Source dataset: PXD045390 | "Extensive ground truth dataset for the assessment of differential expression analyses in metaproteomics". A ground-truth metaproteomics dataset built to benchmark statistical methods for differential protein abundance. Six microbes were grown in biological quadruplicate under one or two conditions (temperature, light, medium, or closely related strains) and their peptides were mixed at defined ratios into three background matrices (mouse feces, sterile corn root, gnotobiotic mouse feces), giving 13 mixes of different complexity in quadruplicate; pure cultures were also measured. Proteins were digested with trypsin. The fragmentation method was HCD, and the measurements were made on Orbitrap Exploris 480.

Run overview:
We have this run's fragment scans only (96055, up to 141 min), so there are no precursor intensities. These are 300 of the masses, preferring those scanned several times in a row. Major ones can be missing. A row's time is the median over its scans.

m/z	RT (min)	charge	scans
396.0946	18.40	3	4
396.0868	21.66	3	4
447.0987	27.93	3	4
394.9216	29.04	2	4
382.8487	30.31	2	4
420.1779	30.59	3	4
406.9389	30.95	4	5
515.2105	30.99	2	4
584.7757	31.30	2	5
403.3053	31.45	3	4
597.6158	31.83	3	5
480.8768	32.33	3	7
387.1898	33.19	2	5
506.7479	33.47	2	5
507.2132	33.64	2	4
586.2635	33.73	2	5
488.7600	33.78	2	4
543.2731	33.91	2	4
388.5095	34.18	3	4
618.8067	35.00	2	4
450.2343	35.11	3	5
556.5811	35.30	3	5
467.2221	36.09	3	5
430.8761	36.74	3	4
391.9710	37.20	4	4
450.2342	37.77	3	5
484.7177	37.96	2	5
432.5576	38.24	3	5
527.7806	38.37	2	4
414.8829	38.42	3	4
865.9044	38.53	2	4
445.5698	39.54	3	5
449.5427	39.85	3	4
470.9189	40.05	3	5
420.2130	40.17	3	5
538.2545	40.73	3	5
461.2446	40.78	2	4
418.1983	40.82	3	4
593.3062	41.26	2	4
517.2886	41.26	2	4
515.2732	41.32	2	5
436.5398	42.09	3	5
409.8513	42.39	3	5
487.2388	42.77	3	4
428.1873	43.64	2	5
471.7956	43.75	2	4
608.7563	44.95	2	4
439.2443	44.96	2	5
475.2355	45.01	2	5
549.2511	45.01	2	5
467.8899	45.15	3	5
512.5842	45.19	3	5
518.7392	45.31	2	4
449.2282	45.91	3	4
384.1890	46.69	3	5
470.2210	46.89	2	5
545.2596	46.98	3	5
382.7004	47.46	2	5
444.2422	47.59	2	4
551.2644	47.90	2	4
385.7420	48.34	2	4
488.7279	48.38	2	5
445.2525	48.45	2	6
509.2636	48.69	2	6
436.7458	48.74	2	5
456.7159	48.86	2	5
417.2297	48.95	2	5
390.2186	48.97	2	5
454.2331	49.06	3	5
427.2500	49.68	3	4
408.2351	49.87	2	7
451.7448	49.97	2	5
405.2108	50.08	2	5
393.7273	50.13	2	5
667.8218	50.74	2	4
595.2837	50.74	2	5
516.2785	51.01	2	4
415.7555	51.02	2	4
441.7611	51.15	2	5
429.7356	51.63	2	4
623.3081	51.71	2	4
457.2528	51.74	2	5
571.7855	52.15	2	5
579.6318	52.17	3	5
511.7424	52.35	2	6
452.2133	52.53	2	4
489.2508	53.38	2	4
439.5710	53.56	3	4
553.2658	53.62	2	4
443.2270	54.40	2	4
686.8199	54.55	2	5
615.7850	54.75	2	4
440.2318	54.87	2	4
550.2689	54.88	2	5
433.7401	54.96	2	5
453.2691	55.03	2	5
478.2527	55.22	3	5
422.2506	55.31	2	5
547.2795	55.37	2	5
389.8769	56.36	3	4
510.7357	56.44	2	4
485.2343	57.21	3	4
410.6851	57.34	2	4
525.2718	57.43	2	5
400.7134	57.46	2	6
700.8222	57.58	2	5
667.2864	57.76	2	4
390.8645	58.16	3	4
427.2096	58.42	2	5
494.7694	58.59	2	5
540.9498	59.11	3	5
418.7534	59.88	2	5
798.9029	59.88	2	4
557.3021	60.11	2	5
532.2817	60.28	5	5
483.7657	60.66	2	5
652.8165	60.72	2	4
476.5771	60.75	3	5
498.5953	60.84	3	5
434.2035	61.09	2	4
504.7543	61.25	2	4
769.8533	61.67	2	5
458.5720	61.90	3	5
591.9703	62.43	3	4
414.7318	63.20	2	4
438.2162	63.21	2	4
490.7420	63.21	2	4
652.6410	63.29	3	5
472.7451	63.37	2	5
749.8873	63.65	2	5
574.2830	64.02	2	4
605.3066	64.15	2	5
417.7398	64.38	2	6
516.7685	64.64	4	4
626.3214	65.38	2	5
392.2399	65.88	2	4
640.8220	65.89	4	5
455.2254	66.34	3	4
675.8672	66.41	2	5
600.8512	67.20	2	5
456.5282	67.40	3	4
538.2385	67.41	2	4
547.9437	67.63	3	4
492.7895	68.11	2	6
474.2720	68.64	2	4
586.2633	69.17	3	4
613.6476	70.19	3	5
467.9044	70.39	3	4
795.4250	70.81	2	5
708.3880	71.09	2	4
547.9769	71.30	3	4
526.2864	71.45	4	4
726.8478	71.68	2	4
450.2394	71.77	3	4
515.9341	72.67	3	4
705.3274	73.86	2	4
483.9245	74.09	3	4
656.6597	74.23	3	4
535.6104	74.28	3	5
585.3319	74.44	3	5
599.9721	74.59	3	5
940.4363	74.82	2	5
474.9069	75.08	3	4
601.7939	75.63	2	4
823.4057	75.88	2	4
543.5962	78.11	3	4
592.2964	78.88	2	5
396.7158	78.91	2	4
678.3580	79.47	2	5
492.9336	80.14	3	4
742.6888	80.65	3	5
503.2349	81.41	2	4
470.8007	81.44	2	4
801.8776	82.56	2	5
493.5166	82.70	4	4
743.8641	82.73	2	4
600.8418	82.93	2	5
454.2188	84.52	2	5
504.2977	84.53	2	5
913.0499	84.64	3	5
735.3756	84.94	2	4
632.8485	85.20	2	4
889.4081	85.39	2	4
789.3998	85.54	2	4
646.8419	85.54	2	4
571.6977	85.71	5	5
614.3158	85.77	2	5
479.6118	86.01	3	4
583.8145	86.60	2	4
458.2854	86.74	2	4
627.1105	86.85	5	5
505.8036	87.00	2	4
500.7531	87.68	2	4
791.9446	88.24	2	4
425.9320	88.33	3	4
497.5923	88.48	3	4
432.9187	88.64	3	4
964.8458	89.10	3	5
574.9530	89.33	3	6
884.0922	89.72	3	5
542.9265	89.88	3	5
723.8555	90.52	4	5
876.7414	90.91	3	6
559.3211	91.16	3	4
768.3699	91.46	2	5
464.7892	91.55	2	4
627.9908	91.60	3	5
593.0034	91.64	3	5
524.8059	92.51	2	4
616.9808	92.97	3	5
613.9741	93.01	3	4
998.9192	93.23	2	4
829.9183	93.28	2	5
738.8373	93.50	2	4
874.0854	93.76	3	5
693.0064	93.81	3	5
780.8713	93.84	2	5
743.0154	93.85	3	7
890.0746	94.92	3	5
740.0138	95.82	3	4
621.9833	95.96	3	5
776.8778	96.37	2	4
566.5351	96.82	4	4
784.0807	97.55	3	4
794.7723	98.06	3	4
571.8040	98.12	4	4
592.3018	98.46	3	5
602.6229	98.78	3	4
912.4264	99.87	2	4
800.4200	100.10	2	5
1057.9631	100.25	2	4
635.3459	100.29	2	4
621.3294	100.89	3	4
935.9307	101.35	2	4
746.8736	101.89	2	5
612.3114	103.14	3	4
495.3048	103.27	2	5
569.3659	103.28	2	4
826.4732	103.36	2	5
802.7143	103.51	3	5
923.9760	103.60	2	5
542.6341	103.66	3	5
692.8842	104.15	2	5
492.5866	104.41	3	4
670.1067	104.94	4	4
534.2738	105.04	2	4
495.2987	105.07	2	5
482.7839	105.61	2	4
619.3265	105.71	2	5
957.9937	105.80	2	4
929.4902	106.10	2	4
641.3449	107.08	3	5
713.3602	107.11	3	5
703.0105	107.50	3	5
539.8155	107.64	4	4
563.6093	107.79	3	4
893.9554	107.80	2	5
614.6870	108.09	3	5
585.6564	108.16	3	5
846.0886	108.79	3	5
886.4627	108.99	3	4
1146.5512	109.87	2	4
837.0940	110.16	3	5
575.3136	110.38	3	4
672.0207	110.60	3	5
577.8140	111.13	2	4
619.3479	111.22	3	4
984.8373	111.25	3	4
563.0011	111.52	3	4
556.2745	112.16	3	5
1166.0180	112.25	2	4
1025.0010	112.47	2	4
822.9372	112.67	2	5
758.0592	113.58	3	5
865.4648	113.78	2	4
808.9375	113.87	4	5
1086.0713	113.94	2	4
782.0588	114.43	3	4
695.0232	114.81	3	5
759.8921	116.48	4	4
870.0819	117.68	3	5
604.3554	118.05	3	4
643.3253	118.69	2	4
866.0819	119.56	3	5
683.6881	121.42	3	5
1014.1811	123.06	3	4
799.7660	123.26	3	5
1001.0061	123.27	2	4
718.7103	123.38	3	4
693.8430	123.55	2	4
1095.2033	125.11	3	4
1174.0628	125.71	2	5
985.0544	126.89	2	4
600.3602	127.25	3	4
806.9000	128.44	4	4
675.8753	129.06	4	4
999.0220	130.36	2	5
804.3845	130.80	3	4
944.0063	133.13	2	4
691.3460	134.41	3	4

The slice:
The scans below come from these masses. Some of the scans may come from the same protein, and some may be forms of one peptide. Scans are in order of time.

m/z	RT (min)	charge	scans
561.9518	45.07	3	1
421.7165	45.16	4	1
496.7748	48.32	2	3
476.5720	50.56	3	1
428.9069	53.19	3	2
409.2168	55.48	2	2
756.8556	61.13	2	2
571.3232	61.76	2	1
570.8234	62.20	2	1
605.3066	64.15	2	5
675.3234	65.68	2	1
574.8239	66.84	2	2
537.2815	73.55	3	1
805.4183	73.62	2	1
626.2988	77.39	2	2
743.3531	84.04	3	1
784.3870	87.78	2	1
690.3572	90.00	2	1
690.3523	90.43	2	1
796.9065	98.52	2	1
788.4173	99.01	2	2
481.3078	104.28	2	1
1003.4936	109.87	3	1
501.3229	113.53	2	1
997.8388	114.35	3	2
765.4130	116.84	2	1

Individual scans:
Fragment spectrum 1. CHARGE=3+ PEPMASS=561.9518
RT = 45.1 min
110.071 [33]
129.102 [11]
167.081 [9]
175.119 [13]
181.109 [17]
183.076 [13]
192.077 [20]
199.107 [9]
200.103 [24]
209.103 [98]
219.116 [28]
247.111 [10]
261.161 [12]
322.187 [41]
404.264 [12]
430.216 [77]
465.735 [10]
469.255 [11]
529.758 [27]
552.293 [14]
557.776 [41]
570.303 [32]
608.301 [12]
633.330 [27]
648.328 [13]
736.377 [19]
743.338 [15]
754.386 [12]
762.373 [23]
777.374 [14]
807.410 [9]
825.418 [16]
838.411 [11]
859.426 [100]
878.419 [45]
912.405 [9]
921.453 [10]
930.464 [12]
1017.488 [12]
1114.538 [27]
Assigned peaks:
mz,ion
110.071,H immonium
175.119,y1
181.109,a2
199.107,int(TP)
209.103,b2
261.161,int(LF)
322.187,b3
404.264,y3
430.216,y7 2+
465.735,y8 2+
469.255,b4
552.293,b5-H2O
557.776,y10 2+
570.303,b5
608.301,y11 2+
633.330,y5
736.377,b7-H2O
754.386,b7
762.373,y6
807.410,b8-H2O
825.418,b8
859.426,y7
930.464,y8
1017.488,y9
1114.538,y10
Suggested sequence: AHLFTPSAPENDKTR (99%)
Protein: Transmembrane nitrogen fixation cation transport protein FixI (fixI1, Q1M7U4, Rhizobium johnstonii)

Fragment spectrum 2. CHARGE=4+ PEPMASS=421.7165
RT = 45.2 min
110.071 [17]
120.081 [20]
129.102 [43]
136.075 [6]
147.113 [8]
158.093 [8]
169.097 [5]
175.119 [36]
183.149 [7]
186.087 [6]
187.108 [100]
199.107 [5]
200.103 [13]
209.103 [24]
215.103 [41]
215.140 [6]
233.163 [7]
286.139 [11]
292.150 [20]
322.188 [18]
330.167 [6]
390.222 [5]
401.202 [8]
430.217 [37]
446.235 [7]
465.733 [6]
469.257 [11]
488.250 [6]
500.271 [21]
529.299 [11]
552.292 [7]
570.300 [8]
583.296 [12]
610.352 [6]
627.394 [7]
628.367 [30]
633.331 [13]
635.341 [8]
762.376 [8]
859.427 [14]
The same neutral mass as scan 1, at another charge and at about the same time. Shared peaks include that scan's b4, b5, y1, y5, y6, y7, y7 2+ and y8 2+.
Assigned peaks:
mz,ion
110.071,H immonium
120.081,F immonium
158.093,y1-NH3
175.119,y1
209.103,b2
286.139,int(TPS)
322.188,b3
430.217,y7 2+
465.733,y8 2+
469.257,b4
552.292,b5-H2O
570.300,b5
633.331,y5
762.376,y6
859.427,y7
Suggested sequence: AHLFTPSAPENDKTR (99%)
Protein: Transmembrane nitrogen fixation cation transport protein FixI (fixI1, Q1M7U4, Rhizobium johnstonii)

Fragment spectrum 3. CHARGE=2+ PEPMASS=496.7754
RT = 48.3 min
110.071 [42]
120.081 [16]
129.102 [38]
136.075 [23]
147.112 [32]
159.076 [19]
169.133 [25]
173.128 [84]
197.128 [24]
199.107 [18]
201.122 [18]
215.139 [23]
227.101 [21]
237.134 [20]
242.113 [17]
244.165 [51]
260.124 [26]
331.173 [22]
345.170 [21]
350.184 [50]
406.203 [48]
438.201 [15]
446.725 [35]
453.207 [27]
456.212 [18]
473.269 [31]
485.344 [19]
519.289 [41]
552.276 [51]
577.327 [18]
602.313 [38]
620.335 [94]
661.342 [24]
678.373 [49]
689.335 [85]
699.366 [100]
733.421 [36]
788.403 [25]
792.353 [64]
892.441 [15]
Assigned peaks:
mz,ion
159.076,b2
242.113,b3-H2O
260.124,b3
331.173,y3-H2O
406.203,y4
519.289,y5
620.335,y6
733.421,y7
Suggested sequence: TGTLTIGSSR (90%)
Protein: Transmembrane nitrogen fixation cation transport protein FixI (fixI1, Q1M7U4, Rhizobium johnstonii)
Looks chimeric with: SDIHVHVPEGATPK, 3+, precursor 496.26. Ions: y1 147.112, y2 244.165, b4 453.207, y5 473.269, b5 552.276, y6 602.313, b6 689.335, y7 699.366, b7 788.403

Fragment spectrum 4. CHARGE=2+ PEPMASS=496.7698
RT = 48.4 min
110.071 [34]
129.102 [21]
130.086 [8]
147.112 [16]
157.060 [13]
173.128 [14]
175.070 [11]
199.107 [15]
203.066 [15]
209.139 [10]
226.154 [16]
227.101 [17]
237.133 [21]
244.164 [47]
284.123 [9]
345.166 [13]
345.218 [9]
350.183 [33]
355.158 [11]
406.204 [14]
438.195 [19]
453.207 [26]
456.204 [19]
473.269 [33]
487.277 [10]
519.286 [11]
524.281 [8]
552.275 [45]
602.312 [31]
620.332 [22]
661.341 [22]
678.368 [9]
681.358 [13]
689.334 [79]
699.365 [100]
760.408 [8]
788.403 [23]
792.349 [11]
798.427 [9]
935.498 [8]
The same precursor as scan 3 and at about the same time. Shared peaks include scan 3's y4, y5 and y6.
Assigned peaks:
mz,ion
406.204,y4
519.286,y5
620.332,y6
Suggested sequence: TGTLTIGSSR (90%)
Protein: Transmembrane nitrogen fixation cation transport protein FixI (fixI1, Q1M7U4, Rhizobium johnstonii)
Looks chimeric with: SDIHVHVPEGATPK, 3+, precursor 496.26. Ions: y1 147.112, b2 203.066, y2 244.164, b4 453.207, y5 473.269, b5 552.275, y6 602.312, b6 689.334, y7 699.365, b7 788.403, y9 935.498

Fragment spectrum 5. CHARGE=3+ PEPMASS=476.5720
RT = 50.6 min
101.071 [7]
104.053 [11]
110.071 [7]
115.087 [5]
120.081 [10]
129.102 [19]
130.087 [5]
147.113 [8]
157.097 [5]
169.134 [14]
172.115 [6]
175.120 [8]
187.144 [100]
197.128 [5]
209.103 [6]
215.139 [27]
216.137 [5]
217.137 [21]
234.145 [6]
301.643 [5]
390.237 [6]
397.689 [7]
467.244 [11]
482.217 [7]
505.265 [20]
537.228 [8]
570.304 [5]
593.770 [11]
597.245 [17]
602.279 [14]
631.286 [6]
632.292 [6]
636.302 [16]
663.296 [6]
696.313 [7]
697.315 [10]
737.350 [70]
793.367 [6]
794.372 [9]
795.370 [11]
Assigned peaks:
mz,ion
110.071,H immonium
120.081,F immonium
129.102,y1-H2O
130.087,y1-NH3
147.113,y1
209.103,b2
301.643,y5 2+
570.304,b5
602.279,y5
632.292,b12-NH3 2+
Suggested sequence: AHLFTPSAPENDK picked at isotope +1 (75%)
Protein: Transmembrane nitrogen fixation cation transport protein FixI (fixI1, Q1M7U4, Rhizobium johnstonii), if the peptide is right

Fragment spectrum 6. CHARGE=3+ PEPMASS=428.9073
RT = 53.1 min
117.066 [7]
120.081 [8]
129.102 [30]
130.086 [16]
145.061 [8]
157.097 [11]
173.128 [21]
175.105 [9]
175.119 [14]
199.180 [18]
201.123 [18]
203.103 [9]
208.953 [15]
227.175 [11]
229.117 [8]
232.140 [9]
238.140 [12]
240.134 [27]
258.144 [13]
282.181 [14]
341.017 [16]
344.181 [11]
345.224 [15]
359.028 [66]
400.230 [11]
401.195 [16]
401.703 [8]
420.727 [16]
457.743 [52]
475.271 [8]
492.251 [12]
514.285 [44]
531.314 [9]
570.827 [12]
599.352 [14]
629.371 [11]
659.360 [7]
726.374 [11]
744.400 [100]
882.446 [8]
Assigned peaks:
mz,ion
117.066,a2
145.061,b2
175.119,y1
238.140,y4 2+
240.134,b3-H2O
258.144,b3
344.181,y6 2+
457.743,y8 2+
475.271,y4
514.285,y9 2+
570.827,y10 2+
Suggested sequence: GSLLINPDGSRR (99%)
Protein: Transmembrane nitrogen fixation cation transport protein FixI (fixI1, Q1M7U4, Rhizobium johnstonii)

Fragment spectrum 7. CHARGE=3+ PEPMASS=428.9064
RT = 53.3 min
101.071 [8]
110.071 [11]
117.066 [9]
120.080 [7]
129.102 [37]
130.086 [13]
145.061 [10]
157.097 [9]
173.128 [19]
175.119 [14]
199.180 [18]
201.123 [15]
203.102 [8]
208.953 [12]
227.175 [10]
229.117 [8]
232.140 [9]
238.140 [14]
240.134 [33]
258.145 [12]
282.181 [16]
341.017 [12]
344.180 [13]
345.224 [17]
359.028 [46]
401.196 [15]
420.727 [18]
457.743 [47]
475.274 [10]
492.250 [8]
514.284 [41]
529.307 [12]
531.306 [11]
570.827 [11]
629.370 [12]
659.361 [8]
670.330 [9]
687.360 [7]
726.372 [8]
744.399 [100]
The same precursor as scan 6 and at about the same time. Recurring here: that scan's b3, y1, y4, y4 2+, y6 2+, y8 2+, y9 2+ and y10 2+.
Assigned peaks:
mz,ion
117.066,a2
145.061,b2
175.119,y1
238.140,y4 2+
240.134,b3-H2O
258.145,b3
344.180,y6 2+
457.743,y8 2+
475.274,y4
514.284,y9 2+
570.827,y10 2+
670.330,y6-NH3
Suggested sequence: GSLLINPDGSRR (99%)
Protein: Transmembrane nitrogen fixation cation transport protein FixI (fixI1, Q1M7U4, Rhizobium johnstonii)

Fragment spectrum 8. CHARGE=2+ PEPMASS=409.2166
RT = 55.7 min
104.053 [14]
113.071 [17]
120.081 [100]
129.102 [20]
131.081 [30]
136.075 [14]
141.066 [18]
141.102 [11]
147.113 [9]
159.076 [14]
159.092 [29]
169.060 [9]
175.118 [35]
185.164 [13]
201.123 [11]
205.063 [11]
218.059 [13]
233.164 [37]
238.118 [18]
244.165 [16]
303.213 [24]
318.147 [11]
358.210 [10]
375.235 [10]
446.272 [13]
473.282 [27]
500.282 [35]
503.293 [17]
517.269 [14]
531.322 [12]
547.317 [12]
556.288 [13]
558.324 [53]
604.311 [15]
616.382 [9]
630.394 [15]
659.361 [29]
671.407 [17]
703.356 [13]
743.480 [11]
Assigned peaks:
mz,ion
131.081,a2
141.066,b2-H2O
159.076,b2
159.092,W immonium
175.118,y1
473.282,y4
659.361,y5
Suggested sequence: SAWNALR (50%)
Protein: Transmembrane nitrogen fixation cation transport protein FixI (fixI1, Q1M7U4, Rhizobium johnstonii), if the peptide is right

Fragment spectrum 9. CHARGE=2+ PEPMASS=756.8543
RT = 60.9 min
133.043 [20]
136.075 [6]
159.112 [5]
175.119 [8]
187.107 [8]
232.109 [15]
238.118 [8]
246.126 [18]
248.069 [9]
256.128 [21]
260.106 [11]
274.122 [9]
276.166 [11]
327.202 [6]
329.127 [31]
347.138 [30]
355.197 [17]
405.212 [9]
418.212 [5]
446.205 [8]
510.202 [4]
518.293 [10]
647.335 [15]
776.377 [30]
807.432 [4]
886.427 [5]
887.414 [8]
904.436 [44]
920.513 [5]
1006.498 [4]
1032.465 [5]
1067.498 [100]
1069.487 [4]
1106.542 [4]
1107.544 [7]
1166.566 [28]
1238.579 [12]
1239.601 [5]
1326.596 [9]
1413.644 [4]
Assigned peaks:
mz,ion
133.043,C(cam) immonium
136.075,Y immonium
159.112,a2
175.119,y1
187.107,b2
232.109,int(C[+57.0215]V-CO)
248.069,int(SC[+57.0215])
260.106,int(C[+57.0215]V)
276.166,y2
329.127,b3-H2O
347.138,b3
405.212,y3
418.212,a4
446.205,b4
510.202,int(SC[+57.0215]VY)
518.293,y4
647.335,y5
776.377,y6
886.427,y7-H2O
887.414,y7-NH3
904.436,y7
1067.498,y8
1166.566,y9
1326.596,y10
Suggested sequence: VSC[+57.0215]VYQEEIETR (99%)
Protein: Transmembrane nitrogen fixation cation transport protein FixI (fixI1, Q1M7U4, Rhizobium johnstonii)

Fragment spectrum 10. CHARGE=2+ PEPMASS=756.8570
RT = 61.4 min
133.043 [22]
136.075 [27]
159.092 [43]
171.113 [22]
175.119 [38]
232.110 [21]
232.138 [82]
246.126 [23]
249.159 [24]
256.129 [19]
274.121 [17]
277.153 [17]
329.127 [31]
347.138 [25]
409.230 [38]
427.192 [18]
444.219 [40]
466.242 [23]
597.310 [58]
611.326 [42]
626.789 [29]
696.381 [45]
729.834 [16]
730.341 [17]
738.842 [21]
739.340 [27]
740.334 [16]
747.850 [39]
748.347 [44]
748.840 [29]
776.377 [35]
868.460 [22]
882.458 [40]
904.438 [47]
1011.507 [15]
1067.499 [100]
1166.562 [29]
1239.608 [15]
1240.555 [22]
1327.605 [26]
Same precursor as scan 9 and at about the same time. The peaks in common include scan 9's b3, y1, y6, y7, y8 and y9.
Assigned peaks:
mz,ion
133.043,C(cam) immonium
136.075,Y immonium
175.119,y1
329.127,b3-H2O
347.138,b3
747.850,precursor-H2O 2+
748.347,precursor-NH3 2+
776.377,y6
904.438,y7
1067.499,y8
1166.562,y9
Suggested sequence: VSC[+57.0215]VYQEEIETR (90%)
Protein: Transmembrane nitrogen fixation cation transport protein FixI (fixI1, Q1M7U4, Rhizobium johnstonii)

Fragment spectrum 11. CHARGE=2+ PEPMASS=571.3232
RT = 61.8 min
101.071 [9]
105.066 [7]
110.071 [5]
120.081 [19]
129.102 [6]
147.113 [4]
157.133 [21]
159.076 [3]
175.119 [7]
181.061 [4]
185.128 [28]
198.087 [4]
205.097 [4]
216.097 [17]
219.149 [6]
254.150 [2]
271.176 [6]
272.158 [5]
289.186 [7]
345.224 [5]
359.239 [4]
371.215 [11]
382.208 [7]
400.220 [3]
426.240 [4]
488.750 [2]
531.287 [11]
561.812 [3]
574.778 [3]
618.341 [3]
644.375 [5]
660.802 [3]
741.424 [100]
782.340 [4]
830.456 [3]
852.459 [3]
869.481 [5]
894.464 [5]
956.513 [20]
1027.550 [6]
Assigned peaks:
mz,ion
101.071,Q immonium
157.133,a2
159.076,int(AS)
175.119,y1
185.128,b2
198.087,int(SQ-H2O)
216.097,int(SQ)
254.150,b3-H2O
271.176,y2-NH3
272.158,b3
345.224,y3
371.215,y7 2+
382.208,b4-H2O
400.220,b4
426.240,y8-H2O 2+
531.287,y5
561.812,precursor-H2O 2+
644.375,y6
741.424,y7
852.459,y8-NH3
869.481,y8
956.513,y9
1027.550,y10
Suggested sequence: LASQPLGEGLR picked at isotope +1 (99%)
Protein: Transmembrane nitrogen fixation cation transport protein FixI (fixI1, Q1M7U4, Rhizobium johnstonii)

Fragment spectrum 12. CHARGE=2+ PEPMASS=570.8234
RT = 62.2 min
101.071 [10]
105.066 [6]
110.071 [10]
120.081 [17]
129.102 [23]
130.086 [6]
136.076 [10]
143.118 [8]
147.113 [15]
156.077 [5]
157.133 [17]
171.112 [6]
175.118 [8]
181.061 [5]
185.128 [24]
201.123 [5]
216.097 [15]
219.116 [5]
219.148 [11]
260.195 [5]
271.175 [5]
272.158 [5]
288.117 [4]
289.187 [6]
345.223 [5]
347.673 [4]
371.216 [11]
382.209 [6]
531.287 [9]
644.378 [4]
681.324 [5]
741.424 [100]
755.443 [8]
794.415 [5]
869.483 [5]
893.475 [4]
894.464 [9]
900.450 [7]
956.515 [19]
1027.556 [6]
Assigned peaks:
mz,ion
101.071,Q immonium
143.118,int(LG-CO)
157.133,a2
171.112,int(LG)
175.118,y1
185.128,b2
216.097,int(SQ)
271.175,y2-NH3
272.158,b3
345.223,y3
371.216,y7 2+
382.209,b4-H2O
531.287,y5
644.378,y6
741.424,y7
869.483,y8
956.515,y9
1027.556,y10
Suggested sequence: LASQPLGEGLR (99%)
Protein: Transmembrane nitrogen fixation cation transport protein FixI (fixI1, Q1M7U4, Rhizobium johnstonii)

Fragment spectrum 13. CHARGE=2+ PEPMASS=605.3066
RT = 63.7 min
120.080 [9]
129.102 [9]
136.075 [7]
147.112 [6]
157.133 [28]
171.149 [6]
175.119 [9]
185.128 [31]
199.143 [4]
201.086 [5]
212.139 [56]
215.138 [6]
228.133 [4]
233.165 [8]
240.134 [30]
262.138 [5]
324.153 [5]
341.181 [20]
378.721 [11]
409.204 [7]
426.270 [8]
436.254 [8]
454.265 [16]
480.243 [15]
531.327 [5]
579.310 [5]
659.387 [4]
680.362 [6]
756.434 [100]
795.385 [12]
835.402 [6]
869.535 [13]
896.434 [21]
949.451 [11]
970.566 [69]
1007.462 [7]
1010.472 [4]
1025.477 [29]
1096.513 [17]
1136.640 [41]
Assigned peaks:
mz,ion
120.080,F immonium
129.102,y1-H2O
147.112,y1
157.133,a2
185.128,b2
262.138,y2
409.204,y3
480.243,y4
579.310,y5
680.362,y6
795.385,y7
896.434,y8
1007.462,y9-H2O
1025.477,y9
1096.513,y10
Suggested sequence: LAETDTVAFDK (99%)
Protein: Transmembrane nitrogen fixation cation transport protein FixI (fixI1, Q1M7U4, Rhizobium johnstonii)

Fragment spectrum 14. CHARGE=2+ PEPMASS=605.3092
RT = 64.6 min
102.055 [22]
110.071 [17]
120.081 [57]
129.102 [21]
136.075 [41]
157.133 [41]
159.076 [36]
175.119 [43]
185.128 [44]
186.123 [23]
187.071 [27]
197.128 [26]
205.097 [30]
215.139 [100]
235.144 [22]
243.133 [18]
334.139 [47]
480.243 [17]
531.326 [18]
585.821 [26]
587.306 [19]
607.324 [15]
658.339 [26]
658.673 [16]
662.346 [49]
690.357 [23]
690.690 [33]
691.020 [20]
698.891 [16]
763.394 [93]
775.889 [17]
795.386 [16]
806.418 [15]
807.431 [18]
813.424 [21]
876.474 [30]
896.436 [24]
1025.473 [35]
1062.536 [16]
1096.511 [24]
The same precursor as scan 13. The peaks in common include that scan's b2, y4, y7, y8, y9 and y10.
Assigned peaks:
mz,ion
102.055,E immonium
120.081,F immonium
129.102,y1-H2O
157.133,a2
185.128,b2
480.243,y4
662.346,y6-H2O
795.386,y7
896.436,y8
1025.473,y9
1096.511,y10
Suggested sequence: LAETDTVAFDK (90%)
Protein: Transmembrane nitrogen fixation cation transport protein FixI (fixI1, Q1M7U4, Rhizobium johnstonii)
Looks chimeric with: FGEITGTEVTR, 2+, precursor 605.31. Ions: y1 175.119, b2 205.097, b3 334.139, y7 763.394, y8 876.474, y10 1062.536

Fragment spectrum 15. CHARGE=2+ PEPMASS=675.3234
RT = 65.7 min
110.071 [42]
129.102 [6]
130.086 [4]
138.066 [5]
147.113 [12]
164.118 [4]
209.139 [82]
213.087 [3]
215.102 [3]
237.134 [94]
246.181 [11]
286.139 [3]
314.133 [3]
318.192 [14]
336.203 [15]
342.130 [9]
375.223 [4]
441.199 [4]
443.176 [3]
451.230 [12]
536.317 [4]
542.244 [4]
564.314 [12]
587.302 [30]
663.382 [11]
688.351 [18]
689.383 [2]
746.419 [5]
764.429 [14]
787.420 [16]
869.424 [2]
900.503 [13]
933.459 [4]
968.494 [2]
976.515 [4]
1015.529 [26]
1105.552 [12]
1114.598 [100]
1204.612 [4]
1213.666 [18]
Assigned peaks:
mz,ion
215.102,b2
286.139,b3
689.383,y7
933.459,y9
Suggested sequence: VDAMDESATAIAR (70%); or GADEETPSASTRK picked at isotope +1 (5%)
Different peptides fit this precursor.
Protein: Transmembrane nitrogen fixation cation transport protein FixI (fixI1, Q1M7U4, Rhizobium johnstonii), if the peptide is right
Looks chimeric with: HVVDIVTPDEVK, 2+, precursor 675.87. Ions: y1 147.113, b2 237.134, y2 246.181, b3 336.203, y3 375.223, b4 451.230, b5 564.314, y5 587.302, b6 663.382, y6 688.351, b7 764.429, y7 787.420, y8 900.503, b9 976.515, y9 1015.529, b10 1105.552, y10 1114.598, y11 1213.666

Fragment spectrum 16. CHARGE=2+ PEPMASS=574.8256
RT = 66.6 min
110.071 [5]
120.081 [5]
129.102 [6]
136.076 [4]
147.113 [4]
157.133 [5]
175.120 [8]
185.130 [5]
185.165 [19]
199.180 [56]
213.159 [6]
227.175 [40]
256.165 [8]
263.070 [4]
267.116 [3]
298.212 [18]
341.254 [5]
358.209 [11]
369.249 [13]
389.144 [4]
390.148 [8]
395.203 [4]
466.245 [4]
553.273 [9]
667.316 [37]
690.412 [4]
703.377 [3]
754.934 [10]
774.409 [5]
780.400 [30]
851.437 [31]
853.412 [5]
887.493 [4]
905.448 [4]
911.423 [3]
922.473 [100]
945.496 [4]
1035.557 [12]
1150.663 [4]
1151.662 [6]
Assigned peaks:
mz,ion
136.076,Y immonium
157.133,int(LA-CO)
175.120,y1
185.130,int(LA)
199.180,a2
227.175,b2
256.165,int(LAA)
298.212,b3
341.254,a4
369.249,b4
395.203,y3
466.245,y4
553.273,y5
667.316,y6
780.400,y7
851.437,y8
905.448,y9-NH3
922.473,y9
1035.557,y10
Suggested sequence: ILAAINSAGYR (99%)
Protein: Transmembrane nitrogen fixation cation transport protein FixI (fixI1, Q1M7U4, Rhizobium johnstonii)

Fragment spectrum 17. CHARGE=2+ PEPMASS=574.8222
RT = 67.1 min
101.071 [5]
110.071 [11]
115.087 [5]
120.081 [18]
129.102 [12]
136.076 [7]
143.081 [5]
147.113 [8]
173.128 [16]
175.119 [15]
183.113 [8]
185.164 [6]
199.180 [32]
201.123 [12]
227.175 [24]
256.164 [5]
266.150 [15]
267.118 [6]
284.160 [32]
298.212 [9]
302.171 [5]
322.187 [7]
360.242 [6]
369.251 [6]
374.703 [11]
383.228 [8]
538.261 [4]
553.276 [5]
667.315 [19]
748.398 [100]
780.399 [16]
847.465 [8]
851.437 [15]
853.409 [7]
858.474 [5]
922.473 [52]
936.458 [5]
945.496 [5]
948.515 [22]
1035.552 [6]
Same precursor as scan 16 and at about the same time. Recurring here: scan 16's b4, y1, y5, y6, y7, y8, y9 and y10.
Assigned peaks:
mz,ion
136.076,Y immonium
175.119,y1
199.180,a2
227.175,b2
256.164,int(LAA)
298.212,b3
369.251,b4
553.276,y5
667.315,y6
780.399,y7
851.437,y8
922.473,y9
1035.552,y10
Suggested sequence: ILAAINSAGYR (99%)
Protein: Transmembrane nitrogen fixation cation transport protein FixI (fixI1, Q1M7U4, Rhizobium johnstonii)

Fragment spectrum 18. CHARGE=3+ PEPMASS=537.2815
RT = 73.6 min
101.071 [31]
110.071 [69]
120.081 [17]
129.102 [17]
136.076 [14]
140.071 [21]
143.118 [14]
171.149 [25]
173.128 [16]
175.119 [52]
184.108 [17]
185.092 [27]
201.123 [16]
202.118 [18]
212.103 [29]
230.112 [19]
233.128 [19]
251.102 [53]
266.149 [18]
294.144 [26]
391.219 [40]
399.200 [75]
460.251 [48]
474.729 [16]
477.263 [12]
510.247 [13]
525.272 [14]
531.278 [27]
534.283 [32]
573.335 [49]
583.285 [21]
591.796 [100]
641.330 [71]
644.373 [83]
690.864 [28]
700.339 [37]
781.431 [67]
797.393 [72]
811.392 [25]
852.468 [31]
Assigned peaks:
mz,ion
101.071,a1
110.071,H immonium
173.128,int(TV-CO)
175.119,y1
201.123,int(TV)
202.118,y3 2+
212.103,b2-H2O
230.112,b2
391.219,y7 2+
460.251,y4
474.729,b9-H2O 2+
477.263,y9 2+
510.247,b10-H2O 2+
531.278,precursor-H2O 3+
534.283,y10 2+
573.335,y5
583.285,y11-NH3 2+
591.796,y11 2+
641.330,y12 2+
644.373,y6
690.864,y13 2+
781.431,y7
811.392,b8-H2O
852.468,y8
Suggested sequence: QTVVDNTAHALGIDR (99%)
Protein: Transmembrane nitrogen fixation cation transport protein FixI (fixI1, Q1M7U4, Rhizobium johnstonii)

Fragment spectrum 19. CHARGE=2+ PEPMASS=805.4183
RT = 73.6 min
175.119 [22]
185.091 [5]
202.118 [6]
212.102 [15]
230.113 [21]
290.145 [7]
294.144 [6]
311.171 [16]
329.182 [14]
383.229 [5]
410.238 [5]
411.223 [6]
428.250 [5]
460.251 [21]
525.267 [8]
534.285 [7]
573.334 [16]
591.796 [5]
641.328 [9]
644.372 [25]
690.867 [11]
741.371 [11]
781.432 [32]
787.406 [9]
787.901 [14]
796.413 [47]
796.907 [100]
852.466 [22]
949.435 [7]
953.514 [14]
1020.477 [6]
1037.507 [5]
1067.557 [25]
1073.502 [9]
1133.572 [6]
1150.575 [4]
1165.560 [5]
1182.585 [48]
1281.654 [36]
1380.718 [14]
Same neutral mass as scan 18, at another charge and at about the same time. Recurring here: that scan's y5, y6, y7, y8, y10 2+, y11 2+, y12 2+ and y13 2+.
Assigned peaks:
mz,ion
175.119,y1
202.118,a2
212.102,b2-H2O
230.113,b2
290.145,y2
311.171,b3-H2O
329.182,b3
410.238,b4-H2O
411.223,b4-NH3
428.250,b4
460.251,y4
525.267,b5-H2O
534.285,y10 2+
573.334,y5
591.796,y11 2+
641.328,y12 2+
644.372,y6
690.867,y13 2+
781.432,y7
796.413,precursor-H2O 2+
796.907,precursor-NH3 2+
852.466,y8
949.435,b9-NH3
953.514,y9
1020.477,b10-NH3
1037.507,b10
1067.557,y10
1150.575,b11
1165.560,y11-NH3
1182.585,y11
1281.654,y12
1380.718,y13
Suggested sequence: QTVVDNTAHALGIDR (99%)
Protein: Transmembrane nitrogen fixation cation transport protein FixI (fixI1, Q1M7U4, Rhizobium johnstonii)

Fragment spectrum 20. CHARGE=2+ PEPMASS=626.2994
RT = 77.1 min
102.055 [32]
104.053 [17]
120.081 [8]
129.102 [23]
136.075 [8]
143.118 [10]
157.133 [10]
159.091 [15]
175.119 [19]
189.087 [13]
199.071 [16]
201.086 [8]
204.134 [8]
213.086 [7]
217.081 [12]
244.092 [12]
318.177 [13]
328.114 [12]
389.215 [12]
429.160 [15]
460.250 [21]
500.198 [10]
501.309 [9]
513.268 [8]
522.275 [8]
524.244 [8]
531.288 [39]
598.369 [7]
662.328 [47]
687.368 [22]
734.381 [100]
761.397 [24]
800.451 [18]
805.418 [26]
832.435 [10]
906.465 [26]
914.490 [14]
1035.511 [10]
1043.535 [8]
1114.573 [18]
Assigned peaks:
mz,ion
102.055,E immonium
120.081,F immonium
175.119,y1
189.087,a2
199.071,b2-H2O
217.081,b2
328.114,b3-H2O
429.160,b4-H2O
500.198,b5-H2O
524.244,y4
734.381,y6
805.418,y7
906.465,y8
1035.511,y9
Suggested sequence: DTETAPISFDR (50%); or DTETAPLSFDR (50%)
These differ only by I and L, which have the same mass.
Protein: a variant or close relative of Transmembrane nitrogen fixation cation transport protein FixI (fixI1, Q1M7U4, Rhizobium johnstonii)
Looks chimeric with: KATTVGEINEAVMAAANGK, 3+, precursor 625.66. Ions: y2 204.134, y3 318.177, y4 389.215, y5 460.250, y6 531.288, y7 662.328, b7 687.368, y8 761.397, b8 800.451, y9 832.435, b9 914.490, b10 1043.535, b11 1114.573

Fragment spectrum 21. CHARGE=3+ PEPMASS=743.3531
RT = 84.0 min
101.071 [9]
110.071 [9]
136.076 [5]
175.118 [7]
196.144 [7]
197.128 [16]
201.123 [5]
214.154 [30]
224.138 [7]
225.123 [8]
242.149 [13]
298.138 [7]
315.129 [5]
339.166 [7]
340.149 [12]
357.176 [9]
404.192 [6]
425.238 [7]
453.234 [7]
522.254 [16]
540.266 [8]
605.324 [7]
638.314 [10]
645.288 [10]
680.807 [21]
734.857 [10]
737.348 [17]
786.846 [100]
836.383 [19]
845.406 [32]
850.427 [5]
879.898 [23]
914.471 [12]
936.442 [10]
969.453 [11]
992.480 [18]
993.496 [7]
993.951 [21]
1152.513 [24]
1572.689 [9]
Assigned peaks:
mz,ion
101.071,a1
110.071,H immonium
175.118,y1
197.128,int(VP)
201.123,int(LS)
214.154,a2
224.138,b2-H2O
225.123,b2-NH3
242.149,b2
339.166,b3-H2O
340.149,b3-NH3
357.176,b3
453.234,b4-NH3
540.266,b5-NH3
605.324,y5
645.288,y11 2+
680.807,y12 2+
737.348,precursor-H2O 3+
786.846,y14 2+
836.383,y15 2+
850.427,b8-H2O
879.898,y16 2+
936.442,y17 2+
992.480,y9
993.951,y18 2+
1152.513,y10
1572.689,y14
Suggested sequence: QLDLSVPDAHC[+57.0215]GGC[+57.0215]ISTIER (99%)
Protein: Transmembrane nitrogen fixation cation transport protein FixI (fixI1, Q1M7U4, Rhizobium johnstonii)

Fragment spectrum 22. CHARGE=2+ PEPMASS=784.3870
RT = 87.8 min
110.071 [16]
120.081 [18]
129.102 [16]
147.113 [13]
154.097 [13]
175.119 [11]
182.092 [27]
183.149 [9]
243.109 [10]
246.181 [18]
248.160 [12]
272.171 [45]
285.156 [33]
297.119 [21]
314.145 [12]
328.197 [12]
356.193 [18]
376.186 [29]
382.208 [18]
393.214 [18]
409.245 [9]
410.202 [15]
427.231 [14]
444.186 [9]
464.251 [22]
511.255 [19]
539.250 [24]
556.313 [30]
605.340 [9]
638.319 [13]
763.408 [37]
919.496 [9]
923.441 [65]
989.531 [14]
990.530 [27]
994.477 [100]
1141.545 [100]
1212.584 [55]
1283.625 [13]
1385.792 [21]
Assigned peaks:
mz,ion
120.081,F immonium
175.119,y1
243.109,int(GNA)
272.171,y2
285.156,b3
314.145,int(GNAA)
328.197,a4
356.193,b4
382.208,y7 2+
410.202,b5-NH3
427.231,b5
605.340,y5
763.408,y7
923.441,y8
994.477,y9
1141.545,y10
1212.584,y11
1283.625,y12
Suggested sequence: LGNAAFAC[+57.0215]GTSFVPR (99%)
Protein: a variant or close relative of Transmembrane nitrogen fixation cation transport protein FixI (fixI1, Q1M7U4, Rhizobium johnstonii)

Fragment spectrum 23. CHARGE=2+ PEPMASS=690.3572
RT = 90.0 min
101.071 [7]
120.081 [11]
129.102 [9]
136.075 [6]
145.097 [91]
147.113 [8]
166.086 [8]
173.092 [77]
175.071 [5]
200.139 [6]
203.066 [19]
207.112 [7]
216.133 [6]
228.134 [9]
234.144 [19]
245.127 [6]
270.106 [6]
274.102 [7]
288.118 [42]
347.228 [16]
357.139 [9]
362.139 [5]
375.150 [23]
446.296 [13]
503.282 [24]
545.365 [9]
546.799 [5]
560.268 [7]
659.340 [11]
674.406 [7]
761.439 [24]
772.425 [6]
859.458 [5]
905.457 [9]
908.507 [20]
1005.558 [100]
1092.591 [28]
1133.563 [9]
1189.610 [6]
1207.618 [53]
Assigned peaks:
mz,ion
120.081,F immonium
129.102,y1-H2O
145.097,a2
147.113,y1
173.092,b2
175.071,int(DS-CO)
203.066,int(DS)
216.133,y2-H2O
234.144,y2
245.127,int(PF)
270.106,b3-H2O
274.102,int(ADS)
288.118,b3
347.228,y3
357.139,b4-H2O
375.150,b4
446.296,y4
503.282,y9 2+
545.365,y5
546.799,y10 2+
560.268,int(PFSEV)
659.340,int(PFSEVV)
674.406,y6
761.439,y7
908.507,y8
1005.558,y9
1092.591,y10
1189.610,y11-H2O
1207.618,y11
Suggested sequence: TADSPFSEVVLSK (99%)
Protein: Transmembrane nitrogen fixation cation transport protein FixI (fixI1, Q1M7U4, Rhizobium johnstonii)

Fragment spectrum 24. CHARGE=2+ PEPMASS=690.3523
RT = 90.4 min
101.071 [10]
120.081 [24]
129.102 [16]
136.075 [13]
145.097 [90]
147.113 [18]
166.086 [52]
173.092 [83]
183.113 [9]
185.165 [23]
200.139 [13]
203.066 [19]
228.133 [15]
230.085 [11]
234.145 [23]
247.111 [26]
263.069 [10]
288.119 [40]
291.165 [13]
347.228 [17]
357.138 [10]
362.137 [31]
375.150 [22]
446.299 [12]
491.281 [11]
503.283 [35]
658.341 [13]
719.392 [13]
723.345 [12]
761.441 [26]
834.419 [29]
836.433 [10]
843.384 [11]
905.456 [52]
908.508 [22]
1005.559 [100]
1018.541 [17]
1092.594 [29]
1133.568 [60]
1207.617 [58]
The same precursor as scan 23 and at about the same time. The peaks in common include that scan's y3, y4, y7, y8, y9, y9 2+, y10 and y11.
Assigned peaks:
mz,ion
120.081,F immonium
129.102,y1-H2O
145.097,a2
147.113,y1
173.092,b2
203.066,int(DS)
234.145,y2
288.119,b3
347.228,y3
357.138,b4-H2O
375.150,b4
446.299,y4
503.283,y9 2+
761.441,y7
908.508,y8
1005.559,y9
1092.594,y10
1207.617,y11
Suggested sequence: TADSPFSEVVLSK (99%)
Protein: Transmembrane nitrogen fixation cation transport protein FixI (fixI1, Q1M7U4, Rhizobium johnstonii)
Looks chimeric with: VM[+15.9949]DLADLDSLSGK, 2+, precursor 690.33. Ions: b2 247.111, y3 291.165, b3 362.137, y5 491.281, y7 719.392, y8 834.419, y9 905.456, y10 1018.541, y11 1133.568

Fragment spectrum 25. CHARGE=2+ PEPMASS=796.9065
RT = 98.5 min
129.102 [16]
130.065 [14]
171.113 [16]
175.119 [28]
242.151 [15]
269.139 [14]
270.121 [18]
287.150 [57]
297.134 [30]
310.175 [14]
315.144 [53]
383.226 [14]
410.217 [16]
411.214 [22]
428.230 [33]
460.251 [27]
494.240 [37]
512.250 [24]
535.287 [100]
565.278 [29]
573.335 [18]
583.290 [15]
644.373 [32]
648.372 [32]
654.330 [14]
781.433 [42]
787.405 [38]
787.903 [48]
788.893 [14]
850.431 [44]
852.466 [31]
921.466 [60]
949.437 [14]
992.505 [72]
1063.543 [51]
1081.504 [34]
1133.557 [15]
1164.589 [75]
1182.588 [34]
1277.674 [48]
Relative to scan 19, this peptide measures about 17.02 Da lighter. Recurring here: scan 19's y1, y4, y5, y6, y7, y8 and y11. Moved by the same mass: that scan's b11 to 1133.557.
Assigned peaks:
mz,ion
175.119,y1
242.151,int(ALG)
460.251,y4
573.335,y5
644.373,y6
781.433,y7
787.903,precursor-H2O 2+
852.466,y8
949.437,b9
1133.557,b11
1182.588,y11
Suggested sequence: [-17.0265]-QTVVDNTAHALGIDR (95%)
Protein: Transmembrane nitrogen fixation cation transport protein FixI (fixI1, Q1M7U4, Rhizobium johnstonii)
Looks chimeric with: QWLTAAASDLPGAYK, 2+, precursor 796.41. Ions: y2 310.175, b2 315.144, b3 428.230, y5 535.287, y6 648.372, y8 850.431, y9 921.466, y10 992.505, y11 1063.543, y12 1164.589, y13 1277.674

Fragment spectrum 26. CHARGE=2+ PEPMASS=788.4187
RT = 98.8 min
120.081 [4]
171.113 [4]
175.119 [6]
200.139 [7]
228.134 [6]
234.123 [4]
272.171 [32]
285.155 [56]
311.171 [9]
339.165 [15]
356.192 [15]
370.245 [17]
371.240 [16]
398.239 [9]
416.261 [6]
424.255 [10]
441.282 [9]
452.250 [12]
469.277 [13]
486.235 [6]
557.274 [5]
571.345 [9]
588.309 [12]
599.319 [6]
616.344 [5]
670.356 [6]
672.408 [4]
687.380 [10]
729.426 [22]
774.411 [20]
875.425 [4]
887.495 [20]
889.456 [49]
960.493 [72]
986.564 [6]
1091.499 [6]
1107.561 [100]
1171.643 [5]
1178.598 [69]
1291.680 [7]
Assigned peaks:
mz,ion
120.081,F immonium
171.113,b2
175.119,y1
200.139,int(NL-CO)
228.134,int(NL)
272.171,y2
285.155,b3
356.192,int(GNLA)
370.245,a4
371.240,y3
398.239,b4
441.282,a5
452.250,b5-NH3
469.277,b5
599.319,b6-NH3
616.344,b6
670.356,b7-NH3
672.408,y6
687.380,b7
729.426,y7
889.456,y8
960.493,y9
1107.561,y10
1178.598,y11
1291.680,y12
Suggested sequence: LGNLAFAC[+57.0215]GTSIVPR (99%)
Protein: Transmembrane nitrogen fixation cation transport protein FixI (fixI1, Q1M7U4, Rhizobium johnstonii)
Looks chimeric with: NFGKEAEVSEVGQVLSVGDGIAR, 3+, precursor 787.74. Ions: y4 416.261, y6 588.309, y8 774.411, b8 875.425, y9 887.495, y10 986.564, b10 1091.499, y12 1171.643

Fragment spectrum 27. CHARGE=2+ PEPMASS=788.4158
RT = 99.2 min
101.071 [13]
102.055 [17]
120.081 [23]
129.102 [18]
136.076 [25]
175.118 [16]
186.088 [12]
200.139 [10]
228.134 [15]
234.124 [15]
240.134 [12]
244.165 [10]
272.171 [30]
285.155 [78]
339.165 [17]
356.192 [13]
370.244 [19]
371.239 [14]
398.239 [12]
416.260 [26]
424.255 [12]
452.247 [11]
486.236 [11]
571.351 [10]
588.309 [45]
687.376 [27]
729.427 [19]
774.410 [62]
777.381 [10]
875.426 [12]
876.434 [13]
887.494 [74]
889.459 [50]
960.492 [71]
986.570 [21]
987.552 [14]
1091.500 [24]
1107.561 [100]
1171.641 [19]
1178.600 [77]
Same precursor as scan 26 and at about the same time. The peaks in common include scan 26's y1, y2, y3, y7, y8, y9, y10 and y11.
Assigned peaks:
mz,ion
120.081,F immonium
175.118,y1
200.139,int(NL-CO)
228.134,int(NL)
272.171,y2
285.155,b3
356.192,int(GNLA)
370.244,a4
371.239,y3
398.239,b4
452.247,b5-NH3
571.351,y5
687.376,b7
729.427,y7
889.459,y8
960.492,y9
1107.561,y10
1178.600,y11
Suggested sequence: LGNLAFAC[+57.0215]GTSIVPR (99%)
Protein: Transmembrane nitrogen fixation cation transport protein FixI (fixI1, Q1M7U4, Rhizobium johnstonii)
Looks chimeric with: NFGKEAEVSEVGQVLSVGDGIAR, 3+, precursor 787.74. Ions: y4 416.260, y6 588.309, y8 774.410, b8 875.426, y9 887.494, b10 1091.500, y12 1171.641

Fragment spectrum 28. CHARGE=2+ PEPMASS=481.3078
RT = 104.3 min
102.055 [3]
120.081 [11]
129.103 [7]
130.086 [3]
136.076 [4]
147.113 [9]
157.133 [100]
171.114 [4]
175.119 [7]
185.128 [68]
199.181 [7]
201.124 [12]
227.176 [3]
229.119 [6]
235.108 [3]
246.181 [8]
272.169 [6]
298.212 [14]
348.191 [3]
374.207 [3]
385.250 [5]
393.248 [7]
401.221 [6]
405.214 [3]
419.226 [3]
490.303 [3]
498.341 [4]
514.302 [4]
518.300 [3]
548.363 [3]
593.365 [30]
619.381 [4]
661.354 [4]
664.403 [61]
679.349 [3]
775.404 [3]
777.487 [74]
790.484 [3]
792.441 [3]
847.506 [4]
Assigned peaks:
mz,ion
120.081,F immonium
129.103,y1-H2O
130.086,y1-NH3
147.113,y1
157.133,a2
185.128,b2
199.181,int(LL-CO)
201.124,int(LS)
227.176,int(LL)
235.108,int(SF)
246.181,y2
298.212,b3
348.191,int(LSF)
393.248,y3
419.226,int(ALSF)
593.365,y5
664.403,y6
777.487,y7
Suggested sequence: ALLALSFVK (95%)
Protein: Transmembrane nitrogen fixation cation transport protein FixI (fixI1, Q1M7U4, Rhizobium johnstonii)

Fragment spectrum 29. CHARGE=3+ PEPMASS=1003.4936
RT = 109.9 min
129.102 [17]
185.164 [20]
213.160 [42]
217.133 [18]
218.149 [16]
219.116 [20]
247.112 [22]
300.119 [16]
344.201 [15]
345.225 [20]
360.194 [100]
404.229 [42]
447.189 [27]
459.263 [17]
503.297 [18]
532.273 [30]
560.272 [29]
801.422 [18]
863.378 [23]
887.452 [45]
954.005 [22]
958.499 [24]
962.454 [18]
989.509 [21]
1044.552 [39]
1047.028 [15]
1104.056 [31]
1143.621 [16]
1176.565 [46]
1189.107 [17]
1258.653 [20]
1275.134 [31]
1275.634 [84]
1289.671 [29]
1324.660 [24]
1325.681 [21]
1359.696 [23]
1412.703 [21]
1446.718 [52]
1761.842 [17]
Assigned peaks:
mz,ion
185.164,a2
213.160,b2
219.116,int(M[+15.9949]V-CO)
247.112,int(M[+15.9949]V)
345.225,y3
360.194,b3
459.263,b4
801.422,b8
887.452,y9
954.005,y20 2+
958.499,y10
989.509,y21 2+
1047.028,y22 2+
1104.056,y23 2+
1176.565,y12
1189.107,y25 2+
1275.134,y27 2+
1275.634,y13
1324.660,y28 2+
1412.703,y14
Suggested sequence: VLM[+15.9949]VGDGINDAPALAAAHVSMAPATASDIGR picked at isotope +1 (90%)
Protein: Transmembrane nitrogen fixation cation transport protein FixI (fixI1, Q1M7U4, Rhizobium johnstonii)

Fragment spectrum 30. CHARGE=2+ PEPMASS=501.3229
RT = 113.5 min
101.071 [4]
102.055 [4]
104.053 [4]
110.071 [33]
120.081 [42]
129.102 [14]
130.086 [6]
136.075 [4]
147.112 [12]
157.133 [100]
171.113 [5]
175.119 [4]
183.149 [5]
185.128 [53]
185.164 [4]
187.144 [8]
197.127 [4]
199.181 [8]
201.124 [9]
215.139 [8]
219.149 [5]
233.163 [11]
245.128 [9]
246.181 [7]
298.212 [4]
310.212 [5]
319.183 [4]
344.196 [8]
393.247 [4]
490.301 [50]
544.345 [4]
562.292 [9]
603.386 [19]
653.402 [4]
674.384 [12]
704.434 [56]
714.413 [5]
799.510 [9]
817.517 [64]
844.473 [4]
Assigned peaks:
mz,ion
120.081,F immonium
129.102,y1-H2O
130.086,y1-NH3
147.112,y1
157.133,a2
185.128,b2
187.144,int(LT-CO)
197.127,int(LT-H2O)
215.139,int(LT)
245.128,int(PF)
246.181,y2
298.212,b3
344.196,int(PFV)
393.247,y3
490.301,y4
603.386,y5
704.434,y6
799.510,y7-H2O
817.517,y7
Suggested sequence: ALLTLPFVK (99%)
Protein: a variant or close relative of Transmembrane nitrogen fixation cation transport protein FixI (fixI1, Q1M7U4, Rhizobium johnstonii)

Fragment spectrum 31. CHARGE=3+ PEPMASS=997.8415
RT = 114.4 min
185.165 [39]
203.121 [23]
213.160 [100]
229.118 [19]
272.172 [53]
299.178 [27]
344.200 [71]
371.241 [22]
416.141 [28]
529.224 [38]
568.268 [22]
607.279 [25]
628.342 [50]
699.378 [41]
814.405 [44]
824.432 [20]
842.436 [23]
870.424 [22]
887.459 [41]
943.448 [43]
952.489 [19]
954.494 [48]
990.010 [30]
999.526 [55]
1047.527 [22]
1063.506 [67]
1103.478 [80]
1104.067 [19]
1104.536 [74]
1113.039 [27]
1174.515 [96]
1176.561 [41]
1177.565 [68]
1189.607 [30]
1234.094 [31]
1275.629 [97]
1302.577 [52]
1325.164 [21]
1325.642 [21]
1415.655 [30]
Assigned peaks:
mz,ion
185.165,a2
213.160,b2
344.200,b3
870.424,y9-NH3
887.459,y9
1104.067,y23 2+
1176.561,y12
1275.629,y13
Suggested sequence: VLMVGDGINDAPALAAAHVSMAPATASDIGR (60%)
Protein: Transmembrane nitrogen fixation cation transport protein FixI (fixI1, Q1M7U4, Rhizobium johnstonii), if the peptide is right

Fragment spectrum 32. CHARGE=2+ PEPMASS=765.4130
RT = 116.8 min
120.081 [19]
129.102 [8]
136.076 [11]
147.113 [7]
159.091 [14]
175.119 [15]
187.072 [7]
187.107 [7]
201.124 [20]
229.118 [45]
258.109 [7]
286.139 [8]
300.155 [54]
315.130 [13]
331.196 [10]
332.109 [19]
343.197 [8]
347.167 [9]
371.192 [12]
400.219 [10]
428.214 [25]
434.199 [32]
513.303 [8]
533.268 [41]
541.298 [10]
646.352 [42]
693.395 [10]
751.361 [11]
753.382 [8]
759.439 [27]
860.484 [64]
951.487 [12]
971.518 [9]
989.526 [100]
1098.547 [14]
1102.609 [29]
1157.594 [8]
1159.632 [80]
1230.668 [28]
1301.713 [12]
Assigned peaks:
mz,ion
175.119,y1
187.072,int(DA)
187.107,int(VS)
201.124,a2
229.118,b2
258.109,int(DAA)
300.155,b3
315.130,int(DAAG)
343.197,a4
347.167,y3
371.192,b4
400.219,a5
428.214,b5
434.199,y4
513.303,a6
533.268,y5
541.298,b6
646.352,y6
753.382,b8-H2O
759.439,y7
860.484,y8
971.518,y9-H2O
989.526,y9
1102.609,y10
1159.632,y11
1230.668,y12
1301.713,y13
Suggested sequence: LDAAGLETLIVSGDR (99%)
Protein: Transmembrane nitrogen fixation cation transport protein FixI (fixI1, Q1M7U4, Rhizobium johnstonii)

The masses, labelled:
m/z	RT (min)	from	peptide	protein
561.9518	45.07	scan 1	AHLFTPSAPENDKTR	fixI1
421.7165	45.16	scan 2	AHLFTPSAPENDKTR	fixI1
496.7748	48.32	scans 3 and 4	TGTLTIGSSR	fixI1
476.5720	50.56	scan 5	AHLFTPSAPENDK picked at isotope +1 (uncertain)	fixI1, if the peptide is right
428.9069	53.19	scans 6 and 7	GSLLINPDGSRR	fixI1
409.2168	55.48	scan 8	SAWNALR (only a guess)	fixI1, if the peptide is right
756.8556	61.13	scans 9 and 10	VSC[+57.0215]VYQEEIETR	fixI1
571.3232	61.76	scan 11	LASQPLGEGLR picked at isotope +1	fixI1
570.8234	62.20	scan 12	LASQPLGEGLR	fixI1
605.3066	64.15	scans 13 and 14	LAETDTVAFDK	fixI1
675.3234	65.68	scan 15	VDAMDESATAIAR (uncertain)	fixI1, if the peptide is right
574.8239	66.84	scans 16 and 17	ILAAINSAGYR	fixI1
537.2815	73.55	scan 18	QTVVDNTAHALGIDR	fixI1
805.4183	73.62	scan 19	QTVVDNTAHALGIDR	fixI1
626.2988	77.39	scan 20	DTETAPISFDR (I or L uncertain)	a variant or close relative of fixI1
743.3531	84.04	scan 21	QLDLSVPDAHC[+57.0215]GGC[+57.0215]ISTIER	fixI1
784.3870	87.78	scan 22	LGNAAFAC[+57.0215]GTSFVPR	a variant or close relative of fixI1
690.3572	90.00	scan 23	TADSPFSEVVLSK	fixI1
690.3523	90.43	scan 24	TADSPFSEVVLSK	fixI1
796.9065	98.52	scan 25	[-17.0265]-QTVVDNTAHALGIDR	fixI1
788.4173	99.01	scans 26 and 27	LGNLAFAC[+57.0215]GTSIVPR	fixI1
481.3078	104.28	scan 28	ALLALSFVK	fixI1
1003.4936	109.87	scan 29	VLM[+15.9949]VGDGINDAPALAAAHVSMAPATASDIGR picked at isotope +1	fixI1
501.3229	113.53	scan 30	ALLTLPFVK	a variant or close relative of fixI1
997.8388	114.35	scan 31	VLMVGDGINDAPALAAAHVSMAPATASDIGR (uncertain)	fixI1, if the peptide is right
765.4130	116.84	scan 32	LDAAGLETLIVSGDR	fixI1

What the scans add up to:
- Scans 1, 2, 3, 4, 6, 7, 9, 10, 11, 12, 13, 14, 16, 17, 18, 19, 20, 21, 22, 23, 24, 25, 26, 27, 28, 29, 30 and 32: 17 peptides of Transmembrane nitrogen fixation cation transport protein FixI (fixI1, Q1M7U4, Rhizobium johnstonii) or of its close relatives. Scans 5, 8, 15 and 31 may belong here too.